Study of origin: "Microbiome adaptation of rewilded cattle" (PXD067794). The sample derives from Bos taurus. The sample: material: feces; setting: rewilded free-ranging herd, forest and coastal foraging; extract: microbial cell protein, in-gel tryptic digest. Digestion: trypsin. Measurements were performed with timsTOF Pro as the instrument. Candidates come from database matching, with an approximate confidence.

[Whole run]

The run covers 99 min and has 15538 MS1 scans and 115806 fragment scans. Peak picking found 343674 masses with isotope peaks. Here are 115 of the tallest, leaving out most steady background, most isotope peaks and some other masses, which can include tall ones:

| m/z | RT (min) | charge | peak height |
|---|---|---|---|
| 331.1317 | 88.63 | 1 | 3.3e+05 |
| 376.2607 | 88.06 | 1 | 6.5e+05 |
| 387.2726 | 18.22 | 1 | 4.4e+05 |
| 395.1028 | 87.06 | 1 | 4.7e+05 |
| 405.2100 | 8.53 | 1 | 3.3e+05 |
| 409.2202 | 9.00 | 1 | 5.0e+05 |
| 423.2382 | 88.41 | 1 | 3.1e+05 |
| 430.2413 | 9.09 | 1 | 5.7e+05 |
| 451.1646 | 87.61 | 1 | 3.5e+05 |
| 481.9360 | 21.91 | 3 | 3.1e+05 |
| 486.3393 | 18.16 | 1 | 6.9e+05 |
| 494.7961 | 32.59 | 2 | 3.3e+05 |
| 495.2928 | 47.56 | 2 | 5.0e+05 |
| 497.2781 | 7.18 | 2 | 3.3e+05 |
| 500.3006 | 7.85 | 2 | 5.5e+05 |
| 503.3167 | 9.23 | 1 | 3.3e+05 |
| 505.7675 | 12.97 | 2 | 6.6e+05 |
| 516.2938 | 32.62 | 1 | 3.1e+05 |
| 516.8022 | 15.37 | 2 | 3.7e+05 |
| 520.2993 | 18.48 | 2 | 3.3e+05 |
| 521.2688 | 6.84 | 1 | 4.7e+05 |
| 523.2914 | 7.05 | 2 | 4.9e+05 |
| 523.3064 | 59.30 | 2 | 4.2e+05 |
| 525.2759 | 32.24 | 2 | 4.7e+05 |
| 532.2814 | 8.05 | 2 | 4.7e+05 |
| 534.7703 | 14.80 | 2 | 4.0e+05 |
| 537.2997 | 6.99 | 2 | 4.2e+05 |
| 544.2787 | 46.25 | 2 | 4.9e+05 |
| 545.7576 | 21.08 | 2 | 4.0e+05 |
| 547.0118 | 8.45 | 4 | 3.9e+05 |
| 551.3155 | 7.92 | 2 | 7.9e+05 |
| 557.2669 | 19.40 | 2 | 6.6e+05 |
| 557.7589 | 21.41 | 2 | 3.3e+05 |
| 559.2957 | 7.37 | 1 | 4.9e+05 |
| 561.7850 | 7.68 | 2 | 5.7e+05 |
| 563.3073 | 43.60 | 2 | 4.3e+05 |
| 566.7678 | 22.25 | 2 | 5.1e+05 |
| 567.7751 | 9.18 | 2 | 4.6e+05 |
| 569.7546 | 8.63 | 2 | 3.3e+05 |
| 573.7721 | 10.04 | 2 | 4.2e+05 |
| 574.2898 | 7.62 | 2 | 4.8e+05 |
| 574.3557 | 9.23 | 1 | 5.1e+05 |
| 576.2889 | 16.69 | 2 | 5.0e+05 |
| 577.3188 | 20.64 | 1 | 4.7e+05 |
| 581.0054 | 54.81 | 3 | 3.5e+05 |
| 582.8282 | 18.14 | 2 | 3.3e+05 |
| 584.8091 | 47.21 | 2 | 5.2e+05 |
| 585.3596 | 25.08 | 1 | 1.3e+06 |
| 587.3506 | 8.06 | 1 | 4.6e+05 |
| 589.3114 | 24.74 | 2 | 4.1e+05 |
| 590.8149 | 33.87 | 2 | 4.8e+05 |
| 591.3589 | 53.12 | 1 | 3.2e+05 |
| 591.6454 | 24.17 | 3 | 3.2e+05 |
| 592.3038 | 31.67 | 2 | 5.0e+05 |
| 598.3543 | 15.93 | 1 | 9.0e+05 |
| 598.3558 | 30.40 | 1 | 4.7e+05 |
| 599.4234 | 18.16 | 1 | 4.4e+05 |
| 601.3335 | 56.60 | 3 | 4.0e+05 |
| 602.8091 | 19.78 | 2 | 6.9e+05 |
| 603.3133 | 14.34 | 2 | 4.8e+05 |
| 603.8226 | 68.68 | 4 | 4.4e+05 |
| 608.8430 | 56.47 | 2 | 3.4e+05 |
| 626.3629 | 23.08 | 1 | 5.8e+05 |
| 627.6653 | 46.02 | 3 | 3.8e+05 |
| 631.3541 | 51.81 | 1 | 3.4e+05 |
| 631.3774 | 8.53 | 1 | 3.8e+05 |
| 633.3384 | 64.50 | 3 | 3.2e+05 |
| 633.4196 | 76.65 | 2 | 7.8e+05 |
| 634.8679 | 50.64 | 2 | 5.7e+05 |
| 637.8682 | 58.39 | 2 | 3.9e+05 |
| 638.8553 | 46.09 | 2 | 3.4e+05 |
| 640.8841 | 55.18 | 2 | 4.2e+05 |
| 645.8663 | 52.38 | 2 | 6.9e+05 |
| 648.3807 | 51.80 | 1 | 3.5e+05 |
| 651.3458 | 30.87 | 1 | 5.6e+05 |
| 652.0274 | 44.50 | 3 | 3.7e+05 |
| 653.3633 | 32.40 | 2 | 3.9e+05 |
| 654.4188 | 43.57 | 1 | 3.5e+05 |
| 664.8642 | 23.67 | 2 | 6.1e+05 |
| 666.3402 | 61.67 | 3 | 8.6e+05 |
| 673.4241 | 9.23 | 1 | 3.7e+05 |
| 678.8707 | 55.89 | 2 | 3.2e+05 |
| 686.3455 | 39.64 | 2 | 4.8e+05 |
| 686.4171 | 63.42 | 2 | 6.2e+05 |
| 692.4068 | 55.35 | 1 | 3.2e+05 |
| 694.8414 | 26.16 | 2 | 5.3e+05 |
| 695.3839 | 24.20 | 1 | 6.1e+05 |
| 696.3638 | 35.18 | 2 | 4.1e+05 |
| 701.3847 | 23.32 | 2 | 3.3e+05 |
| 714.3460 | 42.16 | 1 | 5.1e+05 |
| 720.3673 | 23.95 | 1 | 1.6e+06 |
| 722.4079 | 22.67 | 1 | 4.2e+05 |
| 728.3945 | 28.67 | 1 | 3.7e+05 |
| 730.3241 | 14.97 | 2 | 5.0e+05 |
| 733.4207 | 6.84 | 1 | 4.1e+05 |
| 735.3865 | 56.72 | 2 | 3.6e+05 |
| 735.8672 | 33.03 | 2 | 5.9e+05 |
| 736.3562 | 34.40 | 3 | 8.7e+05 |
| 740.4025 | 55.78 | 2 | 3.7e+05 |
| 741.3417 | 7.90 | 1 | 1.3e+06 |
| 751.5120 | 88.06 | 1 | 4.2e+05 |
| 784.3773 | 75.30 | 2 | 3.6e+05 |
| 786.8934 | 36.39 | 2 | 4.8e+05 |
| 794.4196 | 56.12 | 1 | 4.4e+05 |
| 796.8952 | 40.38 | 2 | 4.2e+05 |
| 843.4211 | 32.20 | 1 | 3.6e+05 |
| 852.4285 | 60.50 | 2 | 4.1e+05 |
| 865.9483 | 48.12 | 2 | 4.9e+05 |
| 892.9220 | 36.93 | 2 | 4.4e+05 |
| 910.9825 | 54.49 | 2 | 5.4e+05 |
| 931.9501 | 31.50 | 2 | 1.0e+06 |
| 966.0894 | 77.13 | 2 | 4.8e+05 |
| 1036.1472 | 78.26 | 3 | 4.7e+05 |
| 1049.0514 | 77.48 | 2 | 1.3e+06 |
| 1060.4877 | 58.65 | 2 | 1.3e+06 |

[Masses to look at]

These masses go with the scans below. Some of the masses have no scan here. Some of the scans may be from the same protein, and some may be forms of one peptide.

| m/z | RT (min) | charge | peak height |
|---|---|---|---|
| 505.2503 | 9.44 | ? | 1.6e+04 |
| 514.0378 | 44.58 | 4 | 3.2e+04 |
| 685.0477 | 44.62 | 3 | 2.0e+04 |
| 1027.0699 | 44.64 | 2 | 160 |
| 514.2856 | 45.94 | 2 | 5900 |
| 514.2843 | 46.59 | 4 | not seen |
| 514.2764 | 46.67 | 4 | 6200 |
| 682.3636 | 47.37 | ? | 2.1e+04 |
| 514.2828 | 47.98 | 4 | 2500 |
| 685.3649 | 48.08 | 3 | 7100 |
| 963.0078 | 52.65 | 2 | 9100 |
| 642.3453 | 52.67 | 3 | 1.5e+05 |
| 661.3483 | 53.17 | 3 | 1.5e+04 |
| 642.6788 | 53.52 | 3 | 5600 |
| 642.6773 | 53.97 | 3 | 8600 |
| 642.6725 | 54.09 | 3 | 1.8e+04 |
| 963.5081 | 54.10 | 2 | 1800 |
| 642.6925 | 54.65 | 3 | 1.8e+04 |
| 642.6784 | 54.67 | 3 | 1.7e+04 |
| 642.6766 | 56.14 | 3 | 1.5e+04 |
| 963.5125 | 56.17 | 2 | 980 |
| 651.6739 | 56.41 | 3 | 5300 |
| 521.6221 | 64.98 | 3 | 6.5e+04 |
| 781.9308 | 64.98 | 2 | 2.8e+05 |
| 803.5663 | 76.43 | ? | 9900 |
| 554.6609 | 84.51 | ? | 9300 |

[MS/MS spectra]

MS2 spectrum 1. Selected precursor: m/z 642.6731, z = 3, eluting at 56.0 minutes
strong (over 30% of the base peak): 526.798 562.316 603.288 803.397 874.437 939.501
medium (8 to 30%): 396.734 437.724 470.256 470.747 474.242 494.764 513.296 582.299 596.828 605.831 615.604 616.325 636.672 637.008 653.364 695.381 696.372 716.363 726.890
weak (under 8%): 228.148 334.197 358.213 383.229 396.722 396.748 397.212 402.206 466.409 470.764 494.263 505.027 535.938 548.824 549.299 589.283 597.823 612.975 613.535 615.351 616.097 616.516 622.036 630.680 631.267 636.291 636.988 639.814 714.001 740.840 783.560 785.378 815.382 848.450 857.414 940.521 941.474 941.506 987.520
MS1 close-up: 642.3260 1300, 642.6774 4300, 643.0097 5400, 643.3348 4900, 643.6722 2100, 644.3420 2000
Peak labels: y(4) (474.242), y(5) (603.288), y(6) (716.363), y(7) (803.397), y(7) 2+ (402.206), y(8) (874.437), y(8) 2+ (437.724), y(9) (987.520), y(9) 2+ (494.263), y(11) 2+ (616.325), b(2) (228.148), b(5) (582.299), b(6) (695.381), b(7) 2+ (396.722), b(8) (939.501), b(8) 2+ (470.256), b(9) 2+ (526.798), b(10) 2+ (562.316), b(11) 2+ (605.831), b(13) 2+ (726.890), y(7)-H2O (785.378), y(8)-NH3 (857.414), b(11)-H2O 2+ (596.828), b(12)-H2O 2+ (653.364), precursor-H2O 3+ (636.672), precursor-NH3 3+ (637.008), internal-LPF (358.213)
Peptide call: ARPQELPFLASIQ(+0.98)NQGR
P(correct): 0.90

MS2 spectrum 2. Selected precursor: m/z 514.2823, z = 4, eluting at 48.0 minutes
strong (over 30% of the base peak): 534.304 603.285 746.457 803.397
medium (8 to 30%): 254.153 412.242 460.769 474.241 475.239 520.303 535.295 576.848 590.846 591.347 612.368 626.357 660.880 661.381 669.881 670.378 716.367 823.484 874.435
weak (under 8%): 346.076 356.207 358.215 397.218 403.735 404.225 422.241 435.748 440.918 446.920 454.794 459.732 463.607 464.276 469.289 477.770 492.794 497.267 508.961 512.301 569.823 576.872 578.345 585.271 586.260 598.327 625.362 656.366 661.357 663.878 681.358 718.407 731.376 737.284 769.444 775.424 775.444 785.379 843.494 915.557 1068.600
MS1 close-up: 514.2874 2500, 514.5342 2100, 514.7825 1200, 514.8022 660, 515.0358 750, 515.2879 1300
Against scan 1, this peptide measures about 128.10 Da heavier. Recurring here: scan 1's y(4), y(5), y(6), y(7) and y(8). Moved by the same mass, divided by the ion's charge: that scan's b(6) to 823.484 (b(7) here), b(7) 2+ to 460.769 (b(8) 2+ here), b(8) 2+ to 534.304 (b(9) 2+ here), b(9) 2+ to 590.846 (b(10) 2+ here), b(10) 2+ to 626.357 (b(11) 2+ here).
Peak labels: y(4) (474.241), y(5) (603.285), y(6) (716.367), y(7) (803.397), y(8) (874.435), b(7) (823.484), b(7) 2+ (412.242), b(8) 2+ (460.769), b(9) 2+ (534.304), b(10) 2+ (590.846), b(11) 2+ (626.357), b(12) 2+ (669.881), b(12) 3+ (446.920), y(5)-NH3 (586.260), y(7)-H2O (785.379), b(7)-NH3 2+ (403.735), b(12)-H2O 2+ (660.880), b(10) 2+ iso1 (591.347), b(12)-H2O 2+ iso1 (661.381), b(12) 2+ iso1 (670.378)
Peptide call: KARPQELPFLASIQ(+0.98)NQGR
P(correct): 0.85

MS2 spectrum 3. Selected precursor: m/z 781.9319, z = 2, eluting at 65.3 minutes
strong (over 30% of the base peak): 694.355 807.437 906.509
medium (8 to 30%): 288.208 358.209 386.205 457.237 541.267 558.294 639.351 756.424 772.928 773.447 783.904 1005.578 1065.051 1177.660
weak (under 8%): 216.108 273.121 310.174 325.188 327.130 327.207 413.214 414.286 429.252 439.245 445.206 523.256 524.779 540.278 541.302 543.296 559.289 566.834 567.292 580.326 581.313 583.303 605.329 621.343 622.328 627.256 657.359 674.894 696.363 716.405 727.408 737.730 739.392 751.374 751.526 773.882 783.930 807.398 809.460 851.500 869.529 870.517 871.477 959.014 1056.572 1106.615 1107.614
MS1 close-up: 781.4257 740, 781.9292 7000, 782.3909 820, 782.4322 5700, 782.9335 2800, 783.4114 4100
Peak labels: y(2) (288.208), y(6) (694.355), y(7) (807.437), y(8) (906.509), y(9) (1005.578), y(10) (1106.615), y(11) (1177.660), b(3) (273.121), b(4) (386.205), b(5) (457.237), b(6) (558.294), b(7) (657.359), b(8) (756.424), y(11)-H2O 2+ (580.326), y(14)-NH3 2+ (716.405), b(6)-H2O (540.278), b(6)-NH3 (541.267), b(7)-H2O (639.351), b(8)-NH3 (739.392), b(9)-H2O (851.500), a(4) (358.209), precursor-H2O 2+ (772.928), y(10) iso1 (1107.614)
Peptide call: NTGIATVVLGAYDLR
P(correct): 0.99

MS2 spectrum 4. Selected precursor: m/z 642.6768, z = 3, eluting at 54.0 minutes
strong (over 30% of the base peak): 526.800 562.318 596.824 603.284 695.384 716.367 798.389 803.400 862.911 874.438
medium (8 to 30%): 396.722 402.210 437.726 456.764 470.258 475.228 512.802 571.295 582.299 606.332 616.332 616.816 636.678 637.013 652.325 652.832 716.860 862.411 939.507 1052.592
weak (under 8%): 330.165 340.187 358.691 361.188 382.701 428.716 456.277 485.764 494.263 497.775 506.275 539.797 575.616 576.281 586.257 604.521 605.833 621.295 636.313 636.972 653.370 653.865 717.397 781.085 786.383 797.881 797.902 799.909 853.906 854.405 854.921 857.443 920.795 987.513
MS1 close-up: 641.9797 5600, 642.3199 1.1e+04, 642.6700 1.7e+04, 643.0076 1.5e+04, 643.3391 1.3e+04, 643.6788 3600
The same precursor as scan 1, but 2 min earlier. A modification may sit on another residue here, which would move the fragments between the two sites. Recurring here: scan 1's y(6), y(7), y(7) 2+, y(8), y(8) 2+, y(9), y(9) 2+ and y(11) 2+.
Peak labels: y(3) (361.188), y(4) (475.228), y(5) (603.284), y(6) (716.367), y(6) 2+ (358.691), y(7) (803.400), y(7) 2+ (402.210), y(8) (874.438), y(8) 2+ (437.726), y(9) (987.513), y(9) 2+ (494.263), y(11) 2+ (616.332), b(5) (582.299), b(6) (695.384), b(7) 2+ (396.722), b(8) (939.507), b(8) 2+ (470.258), b(9) (1052.592), b(9) 2+ (526.800), b(10) 2+ (562.318), b(11) 2+ (605.833), y(5)-NH3 (586.257), y(7)-NH3 (786.383), y(8)-H2O 2+ (428.716), b(11)-H2O 2+ (596.824), b(12)-H2O 2+ (653.370), b(12)-NH3 2+ (653.865), b(13)-H2O 2+ (717.397), precursor-H2O 3+ (636.678), precursor-NH3 3+ (637.013), internal-ELP (340.187)
Peptide call: ARPQELPFLASIQNQ(+0.98)GR
P(correct): 0.90
Other possibilities: ARPQELPFLASIQN(+0.98)QGR 0.05
These differ only in where the modification sits.

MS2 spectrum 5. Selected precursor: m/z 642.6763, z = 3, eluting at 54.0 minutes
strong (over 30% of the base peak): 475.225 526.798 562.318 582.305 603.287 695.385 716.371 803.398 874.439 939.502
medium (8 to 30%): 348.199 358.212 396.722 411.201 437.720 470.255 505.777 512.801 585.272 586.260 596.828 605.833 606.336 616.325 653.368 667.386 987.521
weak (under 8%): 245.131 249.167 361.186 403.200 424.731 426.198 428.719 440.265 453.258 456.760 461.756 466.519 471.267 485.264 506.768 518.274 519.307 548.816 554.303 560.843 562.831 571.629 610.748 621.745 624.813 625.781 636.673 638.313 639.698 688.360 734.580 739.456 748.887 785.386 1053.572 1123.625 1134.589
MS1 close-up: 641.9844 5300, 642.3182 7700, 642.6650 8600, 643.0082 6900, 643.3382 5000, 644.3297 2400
The same precursor as scan 4 and at about the same time. The peaks in common include that scan's y(4), y(5), y(6), y(7), y(8), y(8) 2+, y(9) and y(11) 2+.
Peak labels: y(3) (361.186), y(4) (475.225), y(5) (603.287), y(6) (716.371), y(7) (803.398), y(8) (874.439), y(8) 2+ (437.720), y(9) (987.521), y(10) (1134.589), y(11) 2+ (616.325), b(4) (453.258), b(5) (582.305), b(6) (695.385), b(6) 2+ (348.199), b(7) 2+ (396.722), b(8) (939.502), b(8) 2+ (470.255), b(9) 2+ (526.798), b(10) (1123.625), b(10) 2+ (562.318), b(11) 2+ (605.833), y(5)-NH3 (586.260), y(7)-H2O (785.386), y(8)-H2O 2+ (428.719), y(9)-H2O 2+ (485.264), b(11)-H2O 2+ (596.828), b(12)-H2O 2+ (653.368), a(5) (554.303), a(6) (667.386), precursor-H2O 3+ (636.673), internal-PF (245.131), internal-LPF (358.212), b(11) 2+ iso1 (606.336)
Peptide call: ARPQELPFLASIQNQ(+0.98)GR
P(correct): 0.90
Other possibilities: ARPQELPFLASIQN(+0.98)QGR 0.05
These differ only in where the modification sits.

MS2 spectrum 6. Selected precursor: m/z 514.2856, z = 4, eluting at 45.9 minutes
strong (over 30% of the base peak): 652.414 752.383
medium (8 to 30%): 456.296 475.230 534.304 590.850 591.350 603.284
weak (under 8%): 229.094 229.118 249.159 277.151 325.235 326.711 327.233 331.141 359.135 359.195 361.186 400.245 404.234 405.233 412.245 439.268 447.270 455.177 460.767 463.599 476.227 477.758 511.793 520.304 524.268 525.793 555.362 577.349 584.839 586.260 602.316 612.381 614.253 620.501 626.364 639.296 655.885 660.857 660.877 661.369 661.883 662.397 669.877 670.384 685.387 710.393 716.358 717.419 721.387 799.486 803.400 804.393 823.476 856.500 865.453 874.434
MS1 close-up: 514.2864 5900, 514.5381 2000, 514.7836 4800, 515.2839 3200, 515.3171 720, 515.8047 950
Same precursor as scan 2, but 2 min earlier. A modification may sit on another residue here, which would move the fragments between the two sites. The peaks in common include that scan's b(9) 2+, b(10) 2+, b(11) 2+, b(12) 2+, y(5), y(6), y(7) and y(8).
Peak labels: y(3) (361.186), y(4) (475.230), y(5) (603.284), y(6) (716.358), y(7) (803.400), y(8) (874.434), b(6) (710.393), b(7) (823.476), b(7) 2+ (412.245), b(8) 2+ (460.767), b(9) 2+ (534.304), b(10) 2+ (590.850), b(11) 2+ (626.364), b(12) 2+ (669.877), y(5)-NH3 (586.260), b(9)-NH3 2+ (525.793), b(12)-H2O 2+ (660.877), b(12)-NH3 2+ (661.369), b(13)-H2O 2+ (717.419), b(10) 2+ iso1 (591.350), b(12) 2+ iso1 (670.384)
Peptide call: KARPQELPFLASIQNQ(+0.98)GR
P(correct): 0.85
Other possibilities: KARPQELPFLASIQN(+0.98)QGR 0.10
These differ only in where the modification sits.

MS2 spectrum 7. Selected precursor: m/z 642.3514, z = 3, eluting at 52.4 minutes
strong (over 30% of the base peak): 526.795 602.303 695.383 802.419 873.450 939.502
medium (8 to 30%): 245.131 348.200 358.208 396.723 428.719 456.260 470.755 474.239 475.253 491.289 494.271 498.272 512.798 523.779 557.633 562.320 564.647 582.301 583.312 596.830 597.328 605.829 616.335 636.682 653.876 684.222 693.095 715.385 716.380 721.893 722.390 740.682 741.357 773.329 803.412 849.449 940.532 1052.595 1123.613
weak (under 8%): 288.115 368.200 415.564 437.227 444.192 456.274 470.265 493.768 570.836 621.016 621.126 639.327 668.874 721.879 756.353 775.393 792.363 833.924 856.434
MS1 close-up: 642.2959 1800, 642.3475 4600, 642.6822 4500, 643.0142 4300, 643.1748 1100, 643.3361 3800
Against scan 1, this peptide measures about 0.97 Da lighter. The peaks in common include that scan's b(6), b(7) 2+, b(8), b(8) 2+, b(9) 2+, b(10) 2+, b(11) 2+ and y(4). Moved by the same mass, divided by the ion's charge: that scan's y(6) to 715.385, y(7) to 802.419, y(9) 2+ to 493.768.
Peak labels: y(4) (474.239), y(5) (602.303), y(6) (715.385), y(7) (802.419), y(8) (873.450), y(8) 2+ (437.227), y(9) 2+ (493.768), y(15) 2+ (849.449), b(5) (582.301), b(6) (695.383), b(6) 2+ (348.200), b(7) 2+ (396.723), b(8) (939.502), b(8) 2+ (470.265), b(9) (1052.595), b(9) 2+ (526.795), b(10) (1123.613), b(10) 2+ (562.320), b(11) 2+ (605.829), y(8)-NH3 (856.434), y(8)-NH3 2+ (428.719), b(11)-H2O 2+ (596.830), b(11)-NH3 2+ (597.328), precursor-NH3 3+ (636.682), y(9) 2+ iso1 (494.271)
Peptide call: ARPQELPFLASIQNQGR
P(correct): 0.99

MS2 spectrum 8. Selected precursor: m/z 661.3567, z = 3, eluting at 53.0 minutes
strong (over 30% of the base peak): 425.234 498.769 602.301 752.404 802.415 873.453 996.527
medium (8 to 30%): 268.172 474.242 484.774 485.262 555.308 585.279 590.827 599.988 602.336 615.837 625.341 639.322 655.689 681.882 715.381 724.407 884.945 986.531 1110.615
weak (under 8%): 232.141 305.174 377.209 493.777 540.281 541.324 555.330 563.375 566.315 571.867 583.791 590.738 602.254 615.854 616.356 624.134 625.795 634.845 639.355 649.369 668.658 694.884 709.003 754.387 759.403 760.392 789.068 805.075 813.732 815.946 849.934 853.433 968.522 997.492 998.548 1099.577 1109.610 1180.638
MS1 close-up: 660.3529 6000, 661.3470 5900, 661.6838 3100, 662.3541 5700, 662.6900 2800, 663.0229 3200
Compared with scan 7, the neutral mass is about 57.02 Da heavier. Recurring here: that scan's y(4), y(5), y(6), y(7), y(8) and y(9) 2+. Moved by the same mass, divided by the ion's charge: scan 7's b(5) to 639.322, b(6) to 752.404, b(7) 2+ to 425.234, b(8) to 996.527, b(8) 2+ to 498.769.
Peak labels: y(2) (232.141), y(4) (474.242), y(5) (602.301), y(6) (715.381), y(7) (802.415), y(8) (873.453), y(9) (986.531), y(9) 2+ (493.777), y(11) 2+ (615.837), b(5) (639.322), b(6) (752.404), b(7) 2+ (425.234), b(8) (996.527), b(8) 2+ (498.769), b(9) (1109.610), b(9) 2+ (555.308), b(10) (1180.638), b(10) 2+ (590.827), y(5)-NH3 (585.279), y(9)-H2O (968.522), y(9)-H2O 2+ (484.774), y(9)-NH3 2+ (485.262), b(11)-H2O 2+ (625.341), b(12)-H2O 2+ (681.882), a(6) (724.407), precursor-NH3 3+ (655.689)
Peptide call: (+57.02)-ARPQELPFLASIQNQGR
P(correct): 0.50
Other possibilities: ARPQE(+57.02)LPFLASIQNQGR 0.05
These differ only in where the modification sits.

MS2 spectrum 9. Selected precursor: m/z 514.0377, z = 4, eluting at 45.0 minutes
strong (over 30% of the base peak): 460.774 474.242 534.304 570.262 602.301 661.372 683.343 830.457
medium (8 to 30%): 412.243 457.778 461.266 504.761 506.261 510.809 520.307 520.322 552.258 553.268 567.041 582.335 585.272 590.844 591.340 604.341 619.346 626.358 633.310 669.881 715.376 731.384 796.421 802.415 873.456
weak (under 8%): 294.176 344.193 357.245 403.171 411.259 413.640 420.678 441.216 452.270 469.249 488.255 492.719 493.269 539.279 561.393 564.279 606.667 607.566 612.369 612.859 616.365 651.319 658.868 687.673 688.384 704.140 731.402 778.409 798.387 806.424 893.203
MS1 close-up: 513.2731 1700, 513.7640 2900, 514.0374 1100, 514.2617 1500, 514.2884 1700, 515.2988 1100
Against scan 2, the neutral mass is about 0.98 Da lighter. The peaks in common include scan 2's b(7) 2+, b(8) 2+, b(9) 2+, b(10) 2+, b(11) 2+, b(12) 2+ and y(4). Shifted by that mass: that scan's y(5) to 602.301, y(7) to 802.415, y(8) to 873.456.
Peak labels: y(4) (474.242), y(5) (602.301), y(7) (802.415), y(8) (873.456), b(7) 2+ (412.243), b(8) 2+ (460.774), b(9) 2+ (534.304), b(10) 2+ (590.844), b(11) 2+ (626.358), b(12) 2+ (669.881), y(5)-NH3 (585.272), b(10)-NH3 2+ (582.335), b(12)-NH3 2+ (661.372)
Peptide call: KARPQELPFLASIQNQGR
P(correct): 0.90

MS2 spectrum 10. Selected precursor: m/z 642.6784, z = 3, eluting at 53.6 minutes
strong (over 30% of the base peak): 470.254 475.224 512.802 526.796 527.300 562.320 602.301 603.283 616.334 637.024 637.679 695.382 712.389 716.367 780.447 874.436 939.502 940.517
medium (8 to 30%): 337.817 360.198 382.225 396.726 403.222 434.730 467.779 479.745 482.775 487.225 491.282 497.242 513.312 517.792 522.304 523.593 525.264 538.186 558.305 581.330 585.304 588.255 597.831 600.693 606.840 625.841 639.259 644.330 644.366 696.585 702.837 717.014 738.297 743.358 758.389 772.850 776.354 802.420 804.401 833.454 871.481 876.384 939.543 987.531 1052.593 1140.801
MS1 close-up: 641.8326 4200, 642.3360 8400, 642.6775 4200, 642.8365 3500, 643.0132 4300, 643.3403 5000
The same precursor as scan 4 and at about the same time. A modification may sit on another residue here, which would move the fragments between the two sites. Recurring here: scan 4's b(8) 2+, b(9), b(9) 2+, b(10) 2+, y(4), y(5), y(6) and y(8).
Peak labels: y(3) (360.198), y(4) (475.224), y(5) (603.283), y(6) (716.367), y(8) (874.436), b(6) (695.382), b(7) 2+ (396.726), b(8) (939.502), b(8) 2+ (470.254), b(9) (1052.593), b(9) 2+ (526.796), b(10) 2+ (562.320), b(9)-H2O 2+ (517.792)
Peptide call: ARPQELPFLASIQN(+0.98)QGR
P(correct): 0.90
Other possibilities: ARPQELPFLASIQNQ(+0.98)GR 0.10
These differ only in where the modification sits.

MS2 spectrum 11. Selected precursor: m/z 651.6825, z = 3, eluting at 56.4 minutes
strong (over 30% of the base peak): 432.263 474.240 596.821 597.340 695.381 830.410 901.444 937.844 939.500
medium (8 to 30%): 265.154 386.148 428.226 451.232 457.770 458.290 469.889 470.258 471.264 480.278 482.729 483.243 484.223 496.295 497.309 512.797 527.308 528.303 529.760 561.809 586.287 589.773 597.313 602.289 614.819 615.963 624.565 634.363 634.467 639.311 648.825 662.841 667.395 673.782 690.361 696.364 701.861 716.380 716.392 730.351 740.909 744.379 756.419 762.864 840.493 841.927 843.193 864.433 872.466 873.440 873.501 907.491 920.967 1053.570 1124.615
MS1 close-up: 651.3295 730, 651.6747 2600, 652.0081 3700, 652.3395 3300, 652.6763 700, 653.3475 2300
Peak labels: y(4) (474.240), y(7) (830.410), y(8) (901.444), b(6) (695.381), b(8) (939.500), b(8) 2+ (470.258)
Peptide call: ARPQELPFLAS(+27.99)IQNQGR
P(correct): 0.40

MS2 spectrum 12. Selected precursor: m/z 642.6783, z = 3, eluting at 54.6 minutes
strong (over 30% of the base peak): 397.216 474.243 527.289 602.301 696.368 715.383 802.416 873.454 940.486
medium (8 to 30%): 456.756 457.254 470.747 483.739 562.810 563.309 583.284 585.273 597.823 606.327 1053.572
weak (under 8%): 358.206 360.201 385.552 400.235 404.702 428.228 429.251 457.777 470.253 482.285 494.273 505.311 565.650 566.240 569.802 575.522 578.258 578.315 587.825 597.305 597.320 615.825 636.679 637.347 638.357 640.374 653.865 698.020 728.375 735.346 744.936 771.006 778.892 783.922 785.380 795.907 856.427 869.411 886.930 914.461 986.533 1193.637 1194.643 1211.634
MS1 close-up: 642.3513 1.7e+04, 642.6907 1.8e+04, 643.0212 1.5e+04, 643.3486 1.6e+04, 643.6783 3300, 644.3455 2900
Against scan 7, the neutral mass is about 0.98 Da heavier. Shared peaks include that scan's y(4), y(5), y(6), y(7) and y(8). Shifted by that mass, divided by the ion's charge: scan 7's b(5) to 583.284, b(6) to 696.368, b(7) 2+ to 397.216, b(8) to 940.486, b(8) 2+ to 470.747.
Peak labels: y(3) (360.201), y(4) (474.243), y(5) (602.301), y(6) (715.383), y(7) (802.416), y(8) (873.454), y(9) (986.533), y(11) 2+ (615.825), b(5) (583.284), b(6) (696.368), b(7) 2+ (397.216), b(8) (940.486), b(8) 2+ (470.747), b(9) (1053.572), b(9) 2+ (527.289), b(10) 2+ (562.810), b(11) (1211.634), b(11) 2+ (606.327), b(14) 2+ (783.922), y(5)-NH3 (585.273), y(7)-NH3 (785.380), y(8)-NH3 (856.427), y(8)-H2O 2+ (428.228), y(13)-NH3 2+ (728.375), b(11)-H2O (1193.637), b(11)-H2O 2+ (597.320), b(12)-H2O 2+ (653.865), precursor-H2O 3+ (636.679), internal-PFLA (429.251), b(11)-H2O iso1 (1194.643)
Peptide call: ARPQ(+0.98)ELPFLASIQNQGR
P(correct): 0.95

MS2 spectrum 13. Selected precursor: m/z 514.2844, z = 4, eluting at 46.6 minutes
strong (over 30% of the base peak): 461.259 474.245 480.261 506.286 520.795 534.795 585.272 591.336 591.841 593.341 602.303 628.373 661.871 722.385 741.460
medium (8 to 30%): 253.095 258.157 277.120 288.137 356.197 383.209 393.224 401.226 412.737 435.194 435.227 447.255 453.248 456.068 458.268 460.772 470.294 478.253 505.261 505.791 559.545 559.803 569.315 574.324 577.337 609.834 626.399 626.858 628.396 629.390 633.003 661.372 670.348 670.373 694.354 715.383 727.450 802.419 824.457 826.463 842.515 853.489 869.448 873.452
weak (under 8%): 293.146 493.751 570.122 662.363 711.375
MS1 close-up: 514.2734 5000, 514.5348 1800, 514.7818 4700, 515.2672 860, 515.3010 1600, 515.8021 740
Against scan 9, the neutral mass is about 0.99 Da heavier. Recurring here: that scan's y(4), y(5), y(7) and y(8). Shifted by that mass, divided by the ion's charge: scan 9's b(7) 2+ to 412.737, b(8) 2+ to 461.259, b(9) 2+ to 534.795, b(10) 2+ to 591.336, b(11) 2+ to 626.858.
Peak labels: y(4) (474.245), y(5) (602.303), y(6) (715.383), y(7) (802.419), y(8) (873.452), b(6) (711.375), b(6) 2+ (356.197), b(7) (824.457), b(7) 2+ (412.737), b(8) 2+ (461.259), b(9) 2+ (534.795), b(10) 2+ (591.336), b(11) 2+ (626.858), b(12) 2+ (670.373), b(12) 3+ (447.255), y(5)-NH3 (585.272), y(5)-NH3 2+ (293.146), b(6)-NH3 (694.354), b(12)-H2O 2+ (661.372), b(12)-NH3 2+ (661.871), b(10) 2+ iso1 (591.841)
Peptide call: KARPQ(+0.98)ELPFLASIQNQGR
P(correct): 0.90

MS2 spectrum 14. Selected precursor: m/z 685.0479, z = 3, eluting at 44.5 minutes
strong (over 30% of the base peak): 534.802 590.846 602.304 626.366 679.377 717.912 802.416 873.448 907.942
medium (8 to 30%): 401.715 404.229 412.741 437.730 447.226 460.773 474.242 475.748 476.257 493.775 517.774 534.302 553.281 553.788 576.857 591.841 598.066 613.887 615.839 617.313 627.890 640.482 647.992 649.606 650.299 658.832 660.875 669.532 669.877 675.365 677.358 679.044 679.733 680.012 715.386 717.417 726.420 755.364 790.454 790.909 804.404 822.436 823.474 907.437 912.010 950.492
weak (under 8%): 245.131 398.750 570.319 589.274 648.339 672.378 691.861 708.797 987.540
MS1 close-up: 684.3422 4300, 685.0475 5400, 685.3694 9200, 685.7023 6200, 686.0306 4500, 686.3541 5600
The same neutral mass as scan 9, in a different charge state. The peaks in common include that scan's b(9) 2+, b(10) 2+, b(11) 2+, b(12) 2+, y(4), y(5), y(7) and y(8).
Peak labels: y(4) (474.242), y(5) (602.304), y(6) (715.386), y(7) (802.416), y(7) 2+ (401.715), y(8) (873.448), y(9) 2+ (493.775), y(11) 2+ (615.839), y(12) 2+ (672.378), b(7) (823.474), b(8) 2+ (460.773), b(9) 2+ (534.302), b(10) 2+ (590.846), b(11) 2+ (626.366), b(12) 2+ (669.877), b(13) 2+ (726.420), b(14) 2+ (790.454), b(12)-H2O 2+ (660.875), b(13)-H2O 2+ (717.417), b(13)-NH3 2+ (717.912), precursor-H2O 3+ (679.044), precursor-NH3 3+ (679.377), internal-PF (245.131)
Peptide call: KARPQELPFLASIQNQGR
P(correct): 0.99

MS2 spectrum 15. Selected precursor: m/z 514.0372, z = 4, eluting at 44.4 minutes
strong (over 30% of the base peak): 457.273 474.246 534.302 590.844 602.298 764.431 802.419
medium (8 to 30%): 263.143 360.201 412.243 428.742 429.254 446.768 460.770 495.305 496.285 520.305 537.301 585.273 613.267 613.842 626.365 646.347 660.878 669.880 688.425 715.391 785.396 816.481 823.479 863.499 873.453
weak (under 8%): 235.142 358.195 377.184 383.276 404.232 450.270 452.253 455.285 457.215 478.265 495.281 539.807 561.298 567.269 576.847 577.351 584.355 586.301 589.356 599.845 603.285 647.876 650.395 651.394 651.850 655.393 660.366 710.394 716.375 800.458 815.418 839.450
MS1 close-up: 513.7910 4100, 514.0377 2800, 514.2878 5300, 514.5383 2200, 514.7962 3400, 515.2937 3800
The same precursor as scan 9. The peaks in common include that scan's b(9) 2+, b(10) 2+, b(11) 2+, b(12) 2+, y(4), y(5), y(7) and y(8).
Peak labels: y(3) (360.201), y(4) (474.246), y(5) (602.298), y(6) (715.391), y(6) 2+ (358.195), y(7) (802.419), y(8) (873.453), b(6) (710.394), b(7) (823.479), b(7) 2+ (412.243), b(8) 2+ (460.770), b(9) 2+ (534.302), b(10) 2+ (590.844), b(11) 2+ (626.365), b(12) 2+ (669.880), y(4)-NH3 (457.215), y(5)-NH3 (585.273), y(7)-NH3 (785.396), b(8)-NH3 2+ (452.253), b(12)-H2O 2+ (660.878)
Peptide call: KARPQELPFLASIQNQGR
P(correct): 0.99

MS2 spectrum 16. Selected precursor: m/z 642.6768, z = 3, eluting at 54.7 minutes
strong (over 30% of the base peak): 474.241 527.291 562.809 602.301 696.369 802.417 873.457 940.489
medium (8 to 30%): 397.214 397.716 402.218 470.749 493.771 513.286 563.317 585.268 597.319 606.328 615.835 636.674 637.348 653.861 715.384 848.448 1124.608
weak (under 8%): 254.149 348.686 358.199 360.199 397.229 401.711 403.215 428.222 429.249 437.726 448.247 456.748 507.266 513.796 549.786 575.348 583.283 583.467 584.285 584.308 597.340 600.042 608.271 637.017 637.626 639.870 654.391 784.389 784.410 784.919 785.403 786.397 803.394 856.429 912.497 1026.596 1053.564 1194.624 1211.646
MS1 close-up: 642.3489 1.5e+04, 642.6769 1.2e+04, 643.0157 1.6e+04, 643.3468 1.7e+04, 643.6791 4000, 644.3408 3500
Same precursor as scan 12 and at about the same time. The peaks in common include that scan's b(11) 2+, y(3), y(4), y(5), y(6), y(7), y(8) and y(11) 2+.
Peak labels: y(3) (360.199), y(4) (474.241), y(5) (602.301), y(6) (715.384), y(6) 2+ (358.199), y(7) (802.417), y(7) 2+ (401.711), y(8) (873.457), y(9) 2+ (493.771), y(11) 2+ (615.835), b(5) (583.283), b(6) (696.369), b(6) 2+ (348.686), b(7) 2+ (397.214), b(8) (940.489), b(8) 2+ (470.749), b(9) (1053.564), b(9) 2+ (527.291), b(10) (1124.608), b(10) 2+ (562.809), b(11) (1211.646), b(11) 2+ (606.328), y(5)-NH3 (585.268), y(7)-H2O (784.410), y(8)-NH3 (856.429), y(8)-H2O 2+ (428.222), b(11)-NH3 (1194.624), b(11)-H2O 2+ (597.319), b(12)-H2O 2+ (653.861), a(8) (912.497), precursor-H2O 3+ (636.674), internal-PFLA (429.249)
Peptide call: ARPQ(+0.98)ELPFLASIQNQGR
P(correct): 0.95

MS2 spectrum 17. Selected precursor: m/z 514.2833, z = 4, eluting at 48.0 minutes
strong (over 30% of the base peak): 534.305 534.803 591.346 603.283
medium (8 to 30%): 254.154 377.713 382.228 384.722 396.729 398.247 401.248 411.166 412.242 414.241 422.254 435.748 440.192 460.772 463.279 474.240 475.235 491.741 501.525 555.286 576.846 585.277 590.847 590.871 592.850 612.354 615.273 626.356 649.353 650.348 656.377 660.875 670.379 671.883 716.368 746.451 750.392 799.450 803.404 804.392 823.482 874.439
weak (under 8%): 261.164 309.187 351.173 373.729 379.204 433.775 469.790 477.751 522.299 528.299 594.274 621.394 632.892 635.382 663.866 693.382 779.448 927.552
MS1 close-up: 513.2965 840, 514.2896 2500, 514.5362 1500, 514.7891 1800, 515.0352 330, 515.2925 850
The same precursor as scan 2 and at about the same time. Recurring here: scan 2's b(9) 2+, b(10) 2+, b(11) 2+, y(4), y(5), y(6), y(7) and y(8).
Peak labels: y(4) (474.240), y(5) (603.283), y(6) (716.368), y(7) (803.404), y(8) (874.439), b(7) (823.482), b(7) 2+ (412.242), b(8) 2+ (460.772), b(9) 2+ (534.305), b(10) 2+ (590.847), b(11) 2+ (626.356), y(12)-H2O 2+ (663.866), b(12)-H2O 2+ (660.875)
Peptide call: KARPQELPFLASIQ(+0.98)NQGR
P(correct): 0.85

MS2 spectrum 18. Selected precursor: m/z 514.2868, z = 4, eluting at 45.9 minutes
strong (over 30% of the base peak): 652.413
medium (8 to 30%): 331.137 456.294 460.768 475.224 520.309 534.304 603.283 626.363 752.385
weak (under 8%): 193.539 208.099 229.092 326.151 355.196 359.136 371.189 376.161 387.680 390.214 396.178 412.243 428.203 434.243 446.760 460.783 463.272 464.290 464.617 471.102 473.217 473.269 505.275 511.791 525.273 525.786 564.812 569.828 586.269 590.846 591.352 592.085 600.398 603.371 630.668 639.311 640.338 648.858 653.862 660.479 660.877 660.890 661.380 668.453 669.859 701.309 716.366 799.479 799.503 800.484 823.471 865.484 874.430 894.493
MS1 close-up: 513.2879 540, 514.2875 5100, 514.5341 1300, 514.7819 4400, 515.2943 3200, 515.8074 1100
Same precursor as scan 6 and at about the same time. Recurring here: scan 6's b(8) 2+, b(9) 2+, b(10) 2+, b(11) 2+, y(4), y(5), y(6) and y(8).
Peak labels: y(4) (475.224), y(5) (603.283), y(6) (716.366), y(8) (874.430), b(7) (823.471), b(7) 2+ (412.243), b(8) 2+ (460.768), b(9) 2+ (534.304), b(10) 2+ (590.846), b(11) 2+ (626.363), b(9)-NH3 2+ (525.786), b(12)-H2O 2+ (660.877), internal-QEL (371.189), b(10) 2+ iso1 (591.352), b(12)-H2O 2+ iso1 (661.380)
Peptide call: KARPQELPFLASIQNQ(+0.98)GR
P(correct): 0.55
Other possibilities: KARPQELPFLASIQN(+0.98)QGR 0.30
These differ only in where the modification sits.

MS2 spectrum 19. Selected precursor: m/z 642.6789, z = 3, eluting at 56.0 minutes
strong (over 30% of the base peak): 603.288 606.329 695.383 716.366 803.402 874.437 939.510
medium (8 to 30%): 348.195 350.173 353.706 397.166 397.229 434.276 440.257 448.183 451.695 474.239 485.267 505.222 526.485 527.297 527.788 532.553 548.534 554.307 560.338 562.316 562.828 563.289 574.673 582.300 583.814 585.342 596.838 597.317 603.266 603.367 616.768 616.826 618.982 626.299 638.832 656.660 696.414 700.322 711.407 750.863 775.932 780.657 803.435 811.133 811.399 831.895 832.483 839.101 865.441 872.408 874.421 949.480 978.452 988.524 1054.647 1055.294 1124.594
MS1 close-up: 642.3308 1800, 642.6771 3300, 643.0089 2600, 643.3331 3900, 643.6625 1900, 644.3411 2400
The same precursor as scan 10, but 2 min later. A modification may sit on another residue here, which would move the fragments between the two sites. Shared peaks include that scan's b(6), b(8), b(10) 2+, y(5), y(6) and y(8).
Peak labels: y(4) (474.239), y(5) (603.288), y(6) (716.366), y(7) (803.402), y(8) (874.437), b(5) (582.300), b(6) (695.383), b(6) 2+ (348.195), b(8) (939.510), b(10) 2+ (562.316), y(6)-NH3 2+ (350.173), b(11)-NH3 2+ (597.317), a(5) (554.307)
Peptide call: ARPQELPFLASIQ(+0.98)NQGR
P(correct): 0.90

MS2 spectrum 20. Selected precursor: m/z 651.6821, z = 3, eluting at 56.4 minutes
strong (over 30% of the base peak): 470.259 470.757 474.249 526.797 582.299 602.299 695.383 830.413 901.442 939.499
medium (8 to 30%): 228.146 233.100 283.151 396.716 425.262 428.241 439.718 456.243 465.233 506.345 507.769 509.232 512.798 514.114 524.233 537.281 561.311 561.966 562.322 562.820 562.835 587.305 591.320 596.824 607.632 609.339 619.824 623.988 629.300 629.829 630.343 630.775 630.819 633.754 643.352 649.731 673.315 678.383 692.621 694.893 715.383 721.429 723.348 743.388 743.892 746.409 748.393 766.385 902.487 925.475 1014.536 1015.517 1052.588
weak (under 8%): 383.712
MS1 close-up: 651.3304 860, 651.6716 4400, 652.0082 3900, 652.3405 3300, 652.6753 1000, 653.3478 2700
Compared with scan 7, the neutral mass is about 27.99 Da heavier. Recurring here: scan 7's b(7) 2+, b(8), b(8) 2+, b(9), b(9) 2+, b(10) 2+, y(5) and y(6). Moved by the same mass, divided by the ion's charge: that scan's b(11) 2+ to 619.824, y(7) to 830.413, y(8) to 901.442, y(9) 2+ to 507.769.
Peak labels: y(5) (602.299), y(6) (715.383), y(7) (830.413), y(8) (901.442), y(9) (1014.536), y(9) 2+ (507.769), y(11) 2+ (629.829), b(2) (228.146), b(5) (582.299), b(6) (695.383), b(7) 2+ (396.716), b(8) (939.499), b(8) 2+ (470.259), b(9) (1052.588), b(9) 2+ (526.797), b(10) 2+ (562.322), b(11) 2+ (619.824), b(8) 2+ iso1 (470.757)
Peptide call: ARPQELPFLAS(+27.99)IQNQGR
P(correct): 0.90

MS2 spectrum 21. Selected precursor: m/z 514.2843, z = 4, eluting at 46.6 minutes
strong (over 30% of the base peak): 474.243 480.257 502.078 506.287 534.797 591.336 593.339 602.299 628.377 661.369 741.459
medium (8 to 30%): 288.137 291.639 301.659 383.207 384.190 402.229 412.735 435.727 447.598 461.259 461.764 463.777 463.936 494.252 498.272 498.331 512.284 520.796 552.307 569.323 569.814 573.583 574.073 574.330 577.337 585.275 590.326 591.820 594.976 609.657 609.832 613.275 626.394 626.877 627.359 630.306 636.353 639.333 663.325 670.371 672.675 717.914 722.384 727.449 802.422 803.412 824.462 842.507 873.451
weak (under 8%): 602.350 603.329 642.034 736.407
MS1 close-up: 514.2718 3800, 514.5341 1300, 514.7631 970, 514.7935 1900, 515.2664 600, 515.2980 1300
Same precursor as scan 13 and at about the same time. Shared peaks include that scan's b(8) 2+, b(9) 2+, b(10) 2+, b(12) 2+, y(4), y(5), y(7) and y(8).
Peak labels: y(4) (474.243), y(5) (602.299), y(7) (802.422), y(8) (873.451), b(7) (824.462), b(7) 2+ (412.735), b(8) 2+ (461.259), b(9) 2+ (534.797), b(10) 2+ (591.336), b(12) 2+ (670.371), y(5)-NH3 (585.275), b(12)-H2O 2+ (661.369), b(13)-H2O 2+ (717.914)
Peptide call: KARPQ(+0.98)ELPFLASIQNQGR
P(correct): 0.85

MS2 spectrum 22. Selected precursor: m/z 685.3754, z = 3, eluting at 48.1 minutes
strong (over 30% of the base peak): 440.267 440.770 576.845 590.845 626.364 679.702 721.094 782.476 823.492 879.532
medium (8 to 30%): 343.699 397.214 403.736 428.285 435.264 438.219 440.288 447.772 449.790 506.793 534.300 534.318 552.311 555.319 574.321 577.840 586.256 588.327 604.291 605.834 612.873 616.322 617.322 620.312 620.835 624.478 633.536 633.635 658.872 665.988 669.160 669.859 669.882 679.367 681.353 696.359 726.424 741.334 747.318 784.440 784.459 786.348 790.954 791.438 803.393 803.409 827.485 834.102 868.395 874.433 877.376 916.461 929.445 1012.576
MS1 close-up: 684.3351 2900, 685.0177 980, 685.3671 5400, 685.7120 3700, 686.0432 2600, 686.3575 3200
Peak labels: y(7) (803.393), y(8) (874.433), y(11) 2+ (616.322), b(7) (823.492), b(9) 2+ (534.300), b(10) 2+ (590.845), b(11) 2+ (626.364), b(12) 2+ (669.882), b(13) 2+ (726.424), y(5)-NH3 (586.256), b(7)-NH3 2+ (403.736), precursor-H2O 3+ (679.367), precursor-NH3 3+ (679.702)
Peptide call: KARPQELPFLASIQNQ(+0.98)GR
P(correct): 0.30
Other possibilities: KARPQELPFLASIQ(+0.98)NQGR 0.15; KARPQELPFLASIQN(+0.98)QGR 0.10
These differ only in where the modification sits.

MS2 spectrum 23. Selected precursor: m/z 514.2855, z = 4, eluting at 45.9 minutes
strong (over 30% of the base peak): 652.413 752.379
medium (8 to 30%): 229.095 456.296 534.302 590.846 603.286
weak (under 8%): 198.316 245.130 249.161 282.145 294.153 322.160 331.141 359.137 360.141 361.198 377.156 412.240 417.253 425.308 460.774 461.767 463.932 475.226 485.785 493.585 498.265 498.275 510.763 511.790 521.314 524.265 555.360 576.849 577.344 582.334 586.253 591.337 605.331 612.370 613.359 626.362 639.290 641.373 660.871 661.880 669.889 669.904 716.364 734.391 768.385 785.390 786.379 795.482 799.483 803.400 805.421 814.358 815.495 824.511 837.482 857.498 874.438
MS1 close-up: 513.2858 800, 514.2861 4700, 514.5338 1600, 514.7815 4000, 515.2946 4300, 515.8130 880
Same precursor as scan 6 and at about the same time. The peaks in common include scan 6's b(10) 2+, b(11) 2+, b(12) 2+, y(4), y(5), y(6), y(7) and y(8).
Peak labels: y(4) (475.226), y(5) (603.286), y(6) (716.364), y(7) (803.400), y(8) (874.438), b(7) 2+ (412.240), b(8) 2+ (460.774), b(9) 2+ (534.302), b(10) 2+ (590.846), b(11) 2+ (626.362), b(12) 2+ (669.889), y(5)-NH3 (586.253), y(7)-H2O (785.390), y(7)-NH3 (786.379), b(10)-NH3 2+ (582.334), b(12)-H2O 2+ (660.871)
Peptide call: KARPQELPFLASIQNQ(+0.98)GR
P(correct): 0.60
Other possibilities: KARPQELPFLASIQN(+0.98)QGR 0.25
These differ only in where the modification sits.

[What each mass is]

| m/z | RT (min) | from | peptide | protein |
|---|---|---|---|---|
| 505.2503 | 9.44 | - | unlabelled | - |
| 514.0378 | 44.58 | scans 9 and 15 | KARPQELPFLASIQNQGR | AZU1 |
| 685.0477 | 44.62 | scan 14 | KARPQELPFLASIQNQGR | AZU1 |
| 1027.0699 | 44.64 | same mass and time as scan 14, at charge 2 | KARPQELPFLASIQNQGR | AZU1 |
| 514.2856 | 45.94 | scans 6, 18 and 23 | KARPQELPFLASIQNQ(+0.98)GR (site uncertain) | AZU1 |
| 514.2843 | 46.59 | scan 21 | KARPQ(+0.98)ELPFLASIQNQGR | AZU1 |
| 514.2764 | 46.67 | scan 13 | KARPQ(+0.98)ELPFLASIQNQGR | AZU1 |
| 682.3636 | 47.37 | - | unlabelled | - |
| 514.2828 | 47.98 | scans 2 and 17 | KARPQELPFLASIQ(+0.98)NQGR | AZU1 |
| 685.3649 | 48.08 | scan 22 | KARPQELPFLASIQNQ(+0.98)GR (only a guess) | AZU1, if the peptide is right |
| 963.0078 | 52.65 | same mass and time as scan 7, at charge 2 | ARPQELPFLASIQNQGR | AZU1 |
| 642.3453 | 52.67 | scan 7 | ARPQELPFLASIQNQGR | AZU1 |
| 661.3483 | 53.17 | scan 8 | (+57.02)-ARPQELPFLASIQNQGR (uncertain) | AZU1, if the peptide is right |
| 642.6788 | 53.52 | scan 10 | ARPQELPFLASIQN(+0.98)QGR (site uncertain) | AZU1 |
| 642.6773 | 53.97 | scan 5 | ARPQELPFLASIQNQ(+0.98)GR (site uncertain) | AZU1 |
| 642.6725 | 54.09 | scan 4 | ARPQELPFLASIQNQ(+0.98)GR (site uncertain) | AZU1 |
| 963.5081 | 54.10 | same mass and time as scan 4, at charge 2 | ARPQELPFLASIQNQ(+0.98)GR (site uncertain) | AZU1 |
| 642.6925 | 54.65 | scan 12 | ARPQ(+0.98)ELPFLASIQNQGR | AZU1 |
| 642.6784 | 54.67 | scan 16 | ARPQ(+0.98)ELPFLASIQNQGR | AZU1 |
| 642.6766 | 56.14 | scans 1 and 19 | ARPQELPFLASIQ(+0.98)NQGR | AZU1 |
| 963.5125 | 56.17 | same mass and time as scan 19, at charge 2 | ARPQELPFLASIQ(+0.98)NQGR | AZU1 |
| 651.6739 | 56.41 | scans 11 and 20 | ARPQELPFLAS(+27.99)IQNQGR | AZU1 |
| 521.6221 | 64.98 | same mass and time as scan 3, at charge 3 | NTGIATVVLGAYDLR | AZU1 |
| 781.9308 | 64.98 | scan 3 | NTGIATVVLGAYDLR | AZU1 |
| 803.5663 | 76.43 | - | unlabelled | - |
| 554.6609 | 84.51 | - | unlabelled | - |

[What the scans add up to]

- Scans 1, 2, 3, 4, 5, 6, 7, 9, 10, 12, 13, 14, 15, 16, 17, 18, 19, 20, 21 and 23: 3 peptides of Azurocidin (AZU1, A0AAA9RU90). These scans cover residues 238-255 and 279-293 of its 452 residues. Scans 8, 11 and 22 may belong here too.